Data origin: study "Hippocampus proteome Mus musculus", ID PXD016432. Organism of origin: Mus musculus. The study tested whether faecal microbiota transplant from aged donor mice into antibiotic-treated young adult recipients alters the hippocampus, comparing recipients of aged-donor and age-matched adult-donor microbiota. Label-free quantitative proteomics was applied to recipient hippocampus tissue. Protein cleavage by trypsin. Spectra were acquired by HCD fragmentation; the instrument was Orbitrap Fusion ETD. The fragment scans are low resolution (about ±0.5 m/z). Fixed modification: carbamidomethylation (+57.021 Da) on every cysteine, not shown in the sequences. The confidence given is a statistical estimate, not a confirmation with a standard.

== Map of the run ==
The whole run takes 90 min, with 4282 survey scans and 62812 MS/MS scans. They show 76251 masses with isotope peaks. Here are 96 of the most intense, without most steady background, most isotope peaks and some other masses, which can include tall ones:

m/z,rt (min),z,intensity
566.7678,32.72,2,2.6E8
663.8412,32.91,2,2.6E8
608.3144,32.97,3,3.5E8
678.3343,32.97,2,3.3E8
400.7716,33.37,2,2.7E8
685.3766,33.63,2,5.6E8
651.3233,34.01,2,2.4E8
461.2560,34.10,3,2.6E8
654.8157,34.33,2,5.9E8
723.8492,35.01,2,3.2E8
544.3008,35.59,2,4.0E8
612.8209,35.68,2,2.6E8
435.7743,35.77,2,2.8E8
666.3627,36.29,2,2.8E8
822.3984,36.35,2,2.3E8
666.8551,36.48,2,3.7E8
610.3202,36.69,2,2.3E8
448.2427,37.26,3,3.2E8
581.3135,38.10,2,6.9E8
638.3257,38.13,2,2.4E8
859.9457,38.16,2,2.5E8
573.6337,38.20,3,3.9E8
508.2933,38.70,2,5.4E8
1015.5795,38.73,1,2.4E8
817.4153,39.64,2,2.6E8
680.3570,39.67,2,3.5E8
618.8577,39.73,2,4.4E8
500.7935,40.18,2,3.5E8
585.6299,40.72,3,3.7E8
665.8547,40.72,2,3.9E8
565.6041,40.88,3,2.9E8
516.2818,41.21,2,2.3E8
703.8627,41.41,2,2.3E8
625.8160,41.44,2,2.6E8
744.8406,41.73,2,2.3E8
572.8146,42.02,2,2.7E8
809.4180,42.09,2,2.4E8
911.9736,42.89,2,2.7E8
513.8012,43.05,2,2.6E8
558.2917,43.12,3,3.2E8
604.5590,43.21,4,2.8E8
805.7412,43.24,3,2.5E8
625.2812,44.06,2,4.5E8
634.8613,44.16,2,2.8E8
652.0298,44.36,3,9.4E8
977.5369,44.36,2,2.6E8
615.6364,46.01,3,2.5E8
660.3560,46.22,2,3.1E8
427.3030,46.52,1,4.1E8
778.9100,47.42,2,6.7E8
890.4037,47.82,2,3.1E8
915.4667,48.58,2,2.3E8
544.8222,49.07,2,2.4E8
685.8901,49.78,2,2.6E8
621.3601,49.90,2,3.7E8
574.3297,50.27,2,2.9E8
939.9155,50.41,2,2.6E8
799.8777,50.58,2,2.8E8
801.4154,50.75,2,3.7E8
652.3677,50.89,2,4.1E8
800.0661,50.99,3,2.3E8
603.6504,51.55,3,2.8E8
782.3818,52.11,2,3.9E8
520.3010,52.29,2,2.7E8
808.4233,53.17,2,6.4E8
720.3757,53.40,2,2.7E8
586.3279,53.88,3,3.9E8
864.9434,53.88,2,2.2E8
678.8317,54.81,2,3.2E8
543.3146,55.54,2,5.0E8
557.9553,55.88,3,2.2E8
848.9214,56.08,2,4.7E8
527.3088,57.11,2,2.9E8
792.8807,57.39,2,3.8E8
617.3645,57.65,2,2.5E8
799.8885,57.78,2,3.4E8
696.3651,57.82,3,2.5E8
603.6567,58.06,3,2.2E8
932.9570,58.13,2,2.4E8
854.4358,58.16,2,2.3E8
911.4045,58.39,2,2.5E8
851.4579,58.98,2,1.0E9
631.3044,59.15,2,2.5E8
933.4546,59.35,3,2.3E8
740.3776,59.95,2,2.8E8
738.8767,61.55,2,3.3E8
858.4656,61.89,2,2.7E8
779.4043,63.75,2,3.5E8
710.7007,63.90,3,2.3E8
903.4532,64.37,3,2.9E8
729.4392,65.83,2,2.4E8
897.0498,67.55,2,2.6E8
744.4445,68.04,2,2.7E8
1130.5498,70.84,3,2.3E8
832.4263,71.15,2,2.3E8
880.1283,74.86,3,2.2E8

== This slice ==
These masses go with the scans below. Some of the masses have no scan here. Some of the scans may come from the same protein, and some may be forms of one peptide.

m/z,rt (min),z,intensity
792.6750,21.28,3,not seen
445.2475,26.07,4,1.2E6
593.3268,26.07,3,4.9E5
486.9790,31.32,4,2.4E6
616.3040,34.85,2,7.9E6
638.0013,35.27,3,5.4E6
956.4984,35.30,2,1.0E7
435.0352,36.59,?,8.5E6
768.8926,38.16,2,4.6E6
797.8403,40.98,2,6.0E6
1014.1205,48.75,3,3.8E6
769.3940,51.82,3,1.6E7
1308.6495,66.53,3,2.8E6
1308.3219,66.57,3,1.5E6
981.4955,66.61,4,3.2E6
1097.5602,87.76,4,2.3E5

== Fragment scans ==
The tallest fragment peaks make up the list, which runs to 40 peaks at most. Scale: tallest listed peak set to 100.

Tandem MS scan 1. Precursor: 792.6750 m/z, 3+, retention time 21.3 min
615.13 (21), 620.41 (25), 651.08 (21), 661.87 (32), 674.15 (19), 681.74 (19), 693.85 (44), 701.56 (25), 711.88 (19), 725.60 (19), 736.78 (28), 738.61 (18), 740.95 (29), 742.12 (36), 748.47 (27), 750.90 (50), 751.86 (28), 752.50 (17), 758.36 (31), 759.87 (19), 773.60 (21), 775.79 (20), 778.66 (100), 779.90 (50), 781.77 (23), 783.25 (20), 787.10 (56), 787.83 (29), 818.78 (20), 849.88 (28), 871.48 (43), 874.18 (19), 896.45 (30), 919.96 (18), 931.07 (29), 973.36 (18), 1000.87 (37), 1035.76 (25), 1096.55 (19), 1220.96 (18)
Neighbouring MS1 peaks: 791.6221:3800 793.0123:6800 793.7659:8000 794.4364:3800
Candidate peptides: none found

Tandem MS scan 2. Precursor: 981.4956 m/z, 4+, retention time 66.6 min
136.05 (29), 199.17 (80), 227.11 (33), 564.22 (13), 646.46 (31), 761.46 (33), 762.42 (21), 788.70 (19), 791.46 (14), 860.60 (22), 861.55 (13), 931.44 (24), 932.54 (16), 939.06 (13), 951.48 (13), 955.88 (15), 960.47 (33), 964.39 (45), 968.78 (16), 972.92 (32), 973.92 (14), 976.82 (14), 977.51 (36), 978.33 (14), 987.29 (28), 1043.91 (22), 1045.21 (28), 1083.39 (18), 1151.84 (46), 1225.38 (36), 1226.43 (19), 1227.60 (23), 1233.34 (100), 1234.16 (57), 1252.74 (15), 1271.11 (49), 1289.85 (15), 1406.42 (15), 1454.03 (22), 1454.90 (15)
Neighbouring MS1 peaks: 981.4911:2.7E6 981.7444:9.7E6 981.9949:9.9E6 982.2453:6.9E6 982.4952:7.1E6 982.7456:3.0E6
Candidate peptides:
  ILGDYDIKVEQAEFSELNLVAHADGTYAVDMQVLR	strong, 90%
Annotation:
* 136.05 = imm(Y)
* 199.17 = a(2)
* 227.11 = b(2)
* 646.46 = y(5)
* 761.46 = y(6)
* 762.42 = y(6) isotope
* 788.70 = y(14) 2+
* 860.60 = y(7)
* 861.55 = y(7) isotope
* 931.44 = y(8)
* 932.54 = y(8) isotope
* 987.29 = y(18) 2+
* 1043.91 = y(19) 2+
* 1045.21 = y(28) 3+
* 1151.84 = y(21) 2+
* 1225.38 = y(22) 2+
* 1233.34 = y(33) 3+
* 1252.74 = y(11)
* 1271.11 = y(34) 3+
* 1289.85 = y(23) 2+
* 1406.42 = b(26)-H2O 2+
* 1454.03 = y(26) 2+

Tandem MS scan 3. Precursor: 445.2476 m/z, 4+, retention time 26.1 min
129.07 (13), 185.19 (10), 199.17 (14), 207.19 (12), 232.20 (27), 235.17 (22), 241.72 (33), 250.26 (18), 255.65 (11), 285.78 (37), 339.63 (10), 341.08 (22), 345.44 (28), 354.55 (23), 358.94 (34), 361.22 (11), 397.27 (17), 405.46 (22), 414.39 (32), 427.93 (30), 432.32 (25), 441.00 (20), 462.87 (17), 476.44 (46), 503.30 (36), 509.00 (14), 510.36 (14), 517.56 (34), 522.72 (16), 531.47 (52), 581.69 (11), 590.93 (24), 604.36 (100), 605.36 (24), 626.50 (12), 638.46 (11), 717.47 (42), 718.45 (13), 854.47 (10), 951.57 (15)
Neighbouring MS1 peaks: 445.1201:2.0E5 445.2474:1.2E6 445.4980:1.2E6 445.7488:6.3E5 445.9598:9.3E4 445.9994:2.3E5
Candidate peptides:
  KREIAGATPHITAAEGR	very strong, 99%
Annotation:
* 232.20 = y(2)
* 285.78 = y(8) 3+
* 361.22 = y(3)
* 397.27 = b(3)-NH3
* 405.46 = b(8)-H2O 2+
* 414.39 = b(8) 2+ or b(3)
* 427.93 = y(8) 2+
* 432.32 = y(4)
* 441.00 = p-H2O 4+
* 462.87 = b(9) 2+
* 476.44 = y(9) 2+
* 503.30 = y(5)
* 510.36 = b(4)-NH3
* 531.47 = b(10) 2+
* 590.93 = y(12) 2+
* 604.36 = y(6)
* 605.36 = y(6) isotope
* 626.50 = y(13) 2+
* 638.46 = b(12) 2+ or b(6)-NH3
* 717.47 = y(7)
* 718.45 = y(7) isotope
* 854.47 = y(8)
* 951.57 = y(9)

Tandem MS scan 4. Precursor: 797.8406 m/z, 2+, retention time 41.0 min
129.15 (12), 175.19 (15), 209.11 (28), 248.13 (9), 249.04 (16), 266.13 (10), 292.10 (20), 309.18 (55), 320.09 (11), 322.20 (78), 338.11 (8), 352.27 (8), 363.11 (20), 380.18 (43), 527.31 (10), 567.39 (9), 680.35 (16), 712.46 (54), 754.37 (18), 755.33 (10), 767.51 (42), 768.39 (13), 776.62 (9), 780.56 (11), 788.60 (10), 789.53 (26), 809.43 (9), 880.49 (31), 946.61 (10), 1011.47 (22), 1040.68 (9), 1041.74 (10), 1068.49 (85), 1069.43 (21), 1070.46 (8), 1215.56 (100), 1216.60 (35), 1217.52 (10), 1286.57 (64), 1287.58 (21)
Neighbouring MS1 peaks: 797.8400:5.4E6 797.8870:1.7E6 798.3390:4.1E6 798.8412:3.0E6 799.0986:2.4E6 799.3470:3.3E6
Candidate peptides:
  [+43.0058]-QHAFGMAENEDFR	strong, 85%
  something unlisted	very weak, 15%
Annotation:
* 175.19 = y(1)
* 292.10 = b(2)-NH3
* 309.18 = b(2)
* 322.20 = y(2)
* 352.27 = a(3)
* 363.11 = b(3)-NH3
* 380.18 = b(3)
* 527.31 = b(4)
* 567.39 = b(5)-NH3
* 680.35 = y(5)
* 712.46 = y(12) 2+
* 809.43 = y(6)
* 880.49 = y(7)
* 1011.47 = y(8)
* 1068.49 = y(9)
* 1069.43 = y(9) isotope
* 1215.56 = y(10)
* 1216.60 = y(10) isotope
* 1286.57 = y(11)
* 1287.58 = y(11) isotope

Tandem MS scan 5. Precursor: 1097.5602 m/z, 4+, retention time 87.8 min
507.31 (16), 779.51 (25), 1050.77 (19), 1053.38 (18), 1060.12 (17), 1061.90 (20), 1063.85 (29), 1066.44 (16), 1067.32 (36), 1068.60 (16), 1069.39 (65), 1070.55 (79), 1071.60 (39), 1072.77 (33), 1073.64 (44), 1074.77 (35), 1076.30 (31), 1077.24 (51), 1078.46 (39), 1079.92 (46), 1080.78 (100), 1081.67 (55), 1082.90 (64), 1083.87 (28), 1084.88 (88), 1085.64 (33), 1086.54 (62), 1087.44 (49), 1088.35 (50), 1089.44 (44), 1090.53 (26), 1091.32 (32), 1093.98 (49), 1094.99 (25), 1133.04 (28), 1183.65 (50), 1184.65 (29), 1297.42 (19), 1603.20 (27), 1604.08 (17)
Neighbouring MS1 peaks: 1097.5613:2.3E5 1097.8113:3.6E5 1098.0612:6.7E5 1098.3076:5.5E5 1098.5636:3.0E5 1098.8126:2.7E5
Candidate peptides:
  HLVIGMQYAGLPSINSLESIYNFCDKPWVFAQMVAIFK	weak, 60%
  something unlisted	weak, 40%
Annotation:
* 507.31 = b(9) 2+
* 779.51 = b(7)
* 1053.38 = b(10)-NH3 or b(20)-H2O 2+
* 1070.55 = b(10)
* 1071.60 = b(10) isotope
* 1133.04 = y(18) 2+
* 1183.65 = b(11)
* 1184.65 = b(11) isotope
* 1297.42 = y(21) 2+
* 1603.20 = y(27) 2+

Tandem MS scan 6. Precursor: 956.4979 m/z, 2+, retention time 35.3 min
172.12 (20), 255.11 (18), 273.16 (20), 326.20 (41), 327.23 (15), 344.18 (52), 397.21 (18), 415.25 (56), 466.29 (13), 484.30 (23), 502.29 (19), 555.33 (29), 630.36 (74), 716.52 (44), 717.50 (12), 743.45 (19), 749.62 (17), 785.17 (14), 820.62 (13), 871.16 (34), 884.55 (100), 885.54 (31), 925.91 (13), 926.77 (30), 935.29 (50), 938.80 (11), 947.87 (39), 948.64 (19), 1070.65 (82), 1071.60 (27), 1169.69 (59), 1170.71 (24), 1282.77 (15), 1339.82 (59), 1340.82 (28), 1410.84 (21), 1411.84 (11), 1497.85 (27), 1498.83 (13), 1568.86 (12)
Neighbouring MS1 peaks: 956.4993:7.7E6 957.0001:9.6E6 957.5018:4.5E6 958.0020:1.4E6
Candidate peptides:
  [+43.0058]-QTAASAGLVDAPAPSAASRK	strong, 90%
Annotation:
* 172.12 = b(1)
* 255.11 = b(2)-H2O
* 273.16 = b(2)
* 326.20 = b(3)-H2O
* 344.18 = b(3)
* 397.21 = b(4)-H2O
* 415.25 = b(4)
* 484.30 = b(5)-H2O
* 502.29 = b(5)
* 555.33 = b(6)-H2O
* 630.36 = b(7)
* 716.52 = y(7)
* 717.50 = y(7) isotope
* 743.45 = b(8)
* 749.62 = y(16) 2+
* 785.17 = y(17) 2+
* 820.62 = y(18) 2+
* 871.16 = y(19) 2+
* 884.55 = y(9)
* 885.54 = y(9) isotope
* 947.87 = p-H2O 2+
* 1070.65 = y(11)
* 1071.60 = y(11) isotope
* 1169.69 = y(12)
* 1170.71 = y(12) isotope
* 1282.77 = y(13)
* 1339.82 = y(14)
* 1340.82 = y(14) isotope
* 1410.84 = y(15)
* 1411.84 = y(15) isotope
* 1497.85 = y(16)
* 1498.83 = y(16) isotope
* 1568.86 = y(17)

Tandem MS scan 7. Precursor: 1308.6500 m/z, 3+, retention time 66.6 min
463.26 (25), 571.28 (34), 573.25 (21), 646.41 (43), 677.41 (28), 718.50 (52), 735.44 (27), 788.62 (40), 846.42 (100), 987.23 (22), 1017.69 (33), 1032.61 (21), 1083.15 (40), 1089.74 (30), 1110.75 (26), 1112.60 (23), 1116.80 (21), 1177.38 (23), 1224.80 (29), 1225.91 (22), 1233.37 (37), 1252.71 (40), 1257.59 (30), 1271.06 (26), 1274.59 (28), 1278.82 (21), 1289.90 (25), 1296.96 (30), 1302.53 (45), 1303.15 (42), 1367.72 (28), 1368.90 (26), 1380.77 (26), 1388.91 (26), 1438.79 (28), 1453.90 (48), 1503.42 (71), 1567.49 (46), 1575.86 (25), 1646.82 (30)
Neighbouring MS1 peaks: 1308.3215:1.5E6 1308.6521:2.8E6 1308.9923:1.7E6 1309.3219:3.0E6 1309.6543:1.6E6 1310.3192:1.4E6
Candidate peptides:
  ILGDYDIKVEQAEFSELNLVAHADGTYAVDMQVLR via the M+1 peak	very weak, 35%
  ILGDYDIKVEQAEFSELN[+0.9840]LVAHADGTYAVDMQVLR	very weak, 30%
  ILGDYDIKVEQ[+0.9840]AEFSELNLVAHADGTYAVDMQVLR	very weak, 10%
  something unlisted	very weak, 25%
Annotation for the leading candidate:
* 646.41 = y(5)
* 677.41 = b(6)
* 788.62 = y(14) 2+
* 987.23 = y(18) 2+
* 1017.69 = b(9)
* 1083.15 = y(29) 3+
* 1089.74 = b(19) 2+
* 1233.37 = y(33) 3+
* 1252.71 = y(11)
* 1271.06 = y(34) 3+
* 1274.59 = b(11)
* 1278.82 = b(23) 2+
* 1289.90 = y(23) 2+
* 1302.53 = p-H2O 3+
* 1367.72 = y(12)
* 1368.90 = y(12) isotope
* 1438.79 = y(13)
* 1453.90 = y(26) 2+
* 1503.42 = y(27) 2+
* 1567.49 = y(28) 2+
* 1575.86 = y(14)
* 1646.82 = y(15)

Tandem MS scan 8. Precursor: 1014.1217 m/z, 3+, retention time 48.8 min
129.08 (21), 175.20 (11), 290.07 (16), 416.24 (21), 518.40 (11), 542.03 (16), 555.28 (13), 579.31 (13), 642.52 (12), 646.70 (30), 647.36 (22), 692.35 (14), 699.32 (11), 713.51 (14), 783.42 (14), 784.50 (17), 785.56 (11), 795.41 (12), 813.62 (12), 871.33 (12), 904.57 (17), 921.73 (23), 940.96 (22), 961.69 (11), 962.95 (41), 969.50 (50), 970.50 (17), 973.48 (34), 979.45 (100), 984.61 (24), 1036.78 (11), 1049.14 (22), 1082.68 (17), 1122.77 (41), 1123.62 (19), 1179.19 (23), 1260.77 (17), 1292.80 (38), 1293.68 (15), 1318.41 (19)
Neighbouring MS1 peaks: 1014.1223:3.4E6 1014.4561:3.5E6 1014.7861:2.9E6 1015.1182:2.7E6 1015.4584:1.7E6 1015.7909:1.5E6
Candidate peptides: unknown

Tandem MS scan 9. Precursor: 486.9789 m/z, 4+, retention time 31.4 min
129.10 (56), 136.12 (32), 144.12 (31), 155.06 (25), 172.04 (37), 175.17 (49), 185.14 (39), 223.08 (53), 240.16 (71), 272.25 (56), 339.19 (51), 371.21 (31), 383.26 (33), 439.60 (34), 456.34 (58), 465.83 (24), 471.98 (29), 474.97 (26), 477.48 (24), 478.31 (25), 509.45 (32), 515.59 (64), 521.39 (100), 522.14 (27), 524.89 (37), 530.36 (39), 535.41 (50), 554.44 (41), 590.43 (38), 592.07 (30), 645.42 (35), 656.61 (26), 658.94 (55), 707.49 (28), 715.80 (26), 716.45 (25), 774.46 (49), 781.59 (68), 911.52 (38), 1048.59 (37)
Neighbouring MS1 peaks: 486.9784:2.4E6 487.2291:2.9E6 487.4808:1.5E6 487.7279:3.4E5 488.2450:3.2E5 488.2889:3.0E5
Candidate peptides:
  [+43.0058]-QLVMNHMHHEDQQVR	strong, 85%
  something unlisted	very weak, 15%
Annotation:
* 144.12 = a(1)
* 175.17 = y(1)
* 456.34 = y(7) 2+
* 521.39 = y(12) 3+
* 524.89 = y(8) 2+
* 530.36 = y(4)
* 554.44 = y(13) 3+
* 590.43 = y(9) 2+
* 592.07 = y(14) 3+
* 645.42 = y(5)
* 658.94 = y(10) 2+
* 715.80 = y(11) 2+
* 774.46 = y(6)
* 781.59 = y(12) 2+
* 911.52 = y(7)
* 1048.59 = y(8)

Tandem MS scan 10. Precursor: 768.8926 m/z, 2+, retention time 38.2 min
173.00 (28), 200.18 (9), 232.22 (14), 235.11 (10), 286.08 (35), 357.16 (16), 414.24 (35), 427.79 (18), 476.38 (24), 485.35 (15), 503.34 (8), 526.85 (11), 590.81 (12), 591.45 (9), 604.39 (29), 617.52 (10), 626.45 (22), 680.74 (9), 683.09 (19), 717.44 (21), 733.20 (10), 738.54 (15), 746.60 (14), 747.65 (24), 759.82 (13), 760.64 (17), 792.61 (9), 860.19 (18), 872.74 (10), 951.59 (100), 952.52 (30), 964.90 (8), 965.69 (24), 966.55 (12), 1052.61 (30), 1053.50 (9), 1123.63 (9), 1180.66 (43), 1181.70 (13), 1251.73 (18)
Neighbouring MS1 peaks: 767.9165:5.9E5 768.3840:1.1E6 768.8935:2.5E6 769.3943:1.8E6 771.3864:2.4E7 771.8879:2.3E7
Against scan 3, this peptide measures about 241.19 Da lighter. Shared peaks include that scan's y(5), y(6), y(7), y(8) 2+, y(9), y(9) 2+, y(12) 2+ and y(13) 2+.
Candidate peptides:
  [+43.0058]-EIAGATPHITAAEGR	strong, 90%
Annotation:
* 173.00 = b(1)
* 232.22 = y(2)
* 286.08 = b(2)
* 357.16 = b(3)
* 414.24 = b(4)
* 427.79 = y(8) 2+
* 476.38 = y(9) 2+
* 485.35 = b(5) or y(5)-H2O
* 503.34 = y(5)
* 526.85 = y(10) 2+
* 590.81 = y(12) 2+
* 604.39 = y(6)
* 617.52 = y(13)-H2O 2+
* 626.45 = y(13) 2+
* 683.09 = y(14) 2+
* 717.44 = y(7)
* 759.82 = p-H2O 2+
* 951.59 = y(9)
* 952.52 = y(9) isotope
* 1052.61 = y(10)
* 1053.50 = y(10) isotope
* 1123.63 = y(11)
* 1180.66 = y(12)
* 1181.70 = y(12) isotope
* 1251.73 = y(13)

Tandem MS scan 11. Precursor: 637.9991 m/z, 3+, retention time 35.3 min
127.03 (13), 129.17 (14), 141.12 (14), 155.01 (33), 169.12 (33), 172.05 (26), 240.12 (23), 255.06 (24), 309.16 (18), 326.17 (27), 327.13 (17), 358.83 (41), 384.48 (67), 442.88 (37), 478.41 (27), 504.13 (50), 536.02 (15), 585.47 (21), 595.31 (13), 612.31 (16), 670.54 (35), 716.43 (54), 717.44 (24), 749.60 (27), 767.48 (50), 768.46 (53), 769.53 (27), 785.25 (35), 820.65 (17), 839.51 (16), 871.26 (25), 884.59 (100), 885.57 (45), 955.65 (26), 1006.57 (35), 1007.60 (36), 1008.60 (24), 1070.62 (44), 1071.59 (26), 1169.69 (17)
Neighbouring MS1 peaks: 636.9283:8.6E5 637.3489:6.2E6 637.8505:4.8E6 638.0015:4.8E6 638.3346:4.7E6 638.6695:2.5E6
Same neutral mass as scan 6, at another charge and at about the same time. Recurring here: that scan's y(7), y(9), y(11), y(12), y(16) 2+, y(17) 2+, y(18) 2+ and y(19) 2+.
Candidate peptides:
  [+43.0058]-QTAASAGLVDAPAPSAASRK	strong, 85%
  something unlisted	very weak, 15%
Annotation:
* 129.17 = y(1)-H2O
* 172.05 = b(1)
* 326.17 = b(3)-H2O
* 358.83 = y(7) 2+
* 442.88 = y(9) 2+
* 478.41 = y(10) 2+
* 536.02 = y(11) 2+
* 585.47 = y(12) 2+
* 612.31 = b(7)-H2O
* 670.54 = y(14) 2+
* 716.43 = y(7)
* 717.44 = y(7) isotope
* 749.60 = y(16) 2+
* 785.25 = y(17) 2+
* 820.65 = y(18) 2+
* 871.26 = y(19) 2+
* 884.59 = y(9)
* 885.57 = y(9) isotope
* 955.65 = y(10)
* 1070.62 = y(11)
* 1071.59 = y(11) isotope
* 1169.69 = y(12)

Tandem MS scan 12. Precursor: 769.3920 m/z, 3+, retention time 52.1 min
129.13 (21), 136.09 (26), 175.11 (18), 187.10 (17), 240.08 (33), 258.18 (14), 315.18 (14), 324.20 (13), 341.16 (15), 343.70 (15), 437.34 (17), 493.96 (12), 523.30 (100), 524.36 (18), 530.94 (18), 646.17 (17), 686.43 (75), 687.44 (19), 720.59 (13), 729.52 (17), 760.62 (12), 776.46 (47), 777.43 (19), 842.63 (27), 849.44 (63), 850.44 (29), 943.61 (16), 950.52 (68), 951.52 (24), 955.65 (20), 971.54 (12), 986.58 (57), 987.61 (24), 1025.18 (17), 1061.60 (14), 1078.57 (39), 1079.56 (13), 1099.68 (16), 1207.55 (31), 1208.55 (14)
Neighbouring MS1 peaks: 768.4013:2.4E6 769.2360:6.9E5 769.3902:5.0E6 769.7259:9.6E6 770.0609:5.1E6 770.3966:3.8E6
Candidate peptides:
  [+43.0058]-TLGGEKFPLIEQTYYPNHR	strong, 85%
  something unlisted	very weak, 15%
Annotation:
* 136.09 = imm(Y)
* 175.11 = y(1)
* 240.08 = b(2)-H2O
* 258.18 = b(2)
* 315.18 = b(3)
* 343.70 = y(5) 2+
* 437.34 = b(8) 2+
* 493.96 = b(9) 2+
* 523.30 = y(4)
* 524.36 = y(4) isotope
* 686.43 = y(5)
* 687.44 = y(5) isotope
* 720.59 = b(13)-H2O 2+
* 729.52 = b(13) 2+
* 776.46 = b(7)
* 777.43 = b(7) isotope
* 849.44 = y(6)
* 850.44 = y(6) isotope
* 950.52 = y(7)
* 951.52 = y(7) isotope
* 986.58 = b(9)
* 987.61 = b(9) isotope
* 1025.18 = y(17) 2+
* 1061.60 = y(8)-NH3
* 1078.57 = y(8)
* 1079.56 = y(8) isotope
* 1099.68 = b(10)
* 1207.55 = y(9)
* 1208.55 = y(9) isotope

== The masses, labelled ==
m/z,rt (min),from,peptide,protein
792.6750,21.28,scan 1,unknown,-
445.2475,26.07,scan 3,KREIAGATPHITAAEGR,Immt
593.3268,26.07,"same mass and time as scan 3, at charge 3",KREIAGATPHITAAEGR,Immt
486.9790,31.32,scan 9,[+43.0058]-QLVMNHMHHEDQQVR,Atp6v1h
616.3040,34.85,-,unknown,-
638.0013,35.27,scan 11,[+43.0058]-QTAASAGLVDAPAPSAASRK,Syn2
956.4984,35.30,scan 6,[+43.0058]-QTAASAGLVDAPAPSAASRK,Syn2
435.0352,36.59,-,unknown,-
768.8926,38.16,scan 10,[+43.0058]-EIAGATPHITAAEGR,Immt
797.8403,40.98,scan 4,[+43.0058]-QHAFGMAENEDFR,Syn2
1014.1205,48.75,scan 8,unknown,-
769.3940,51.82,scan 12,[+43.0058]-TLGGEKFPLIEQTYYPNHR,Syn2
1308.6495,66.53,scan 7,ILGDYDIKVEQAEFSELNLVAHADGTYAVDMQVLR via the M+1 peak (only a guess),"Syn2, if the peptide is right"
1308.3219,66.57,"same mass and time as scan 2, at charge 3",ILGDYDIKVEQAEFSELNLVAHADGTYAVDMQVLR,Syn2
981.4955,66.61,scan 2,ILGDYDIKVEQAEFSELNLVAHADGTYAVDMQVLR,Syn2
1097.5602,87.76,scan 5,HLVIGMQYAGLPSINSLESIYNFCDKPWVFAQMVAIFK (uncertain),"Syn2, if the peptide is right"

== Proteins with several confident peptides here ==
- Scans 2, 4, 6, 11 and 12: 4 peptides of Synapsin-2 (Syn2, Q64332). These scans cover residues 94-113, 136-170, 188-200 and 239-257 of its 586 residues. Scans 5 and 7 may belong here too.
- Scans 3 and 10: 2 peptides of MICOS complex subunit Mic60 (Immt, Q8CAQ8). These scans cover residues 313-329 of its 757 residues.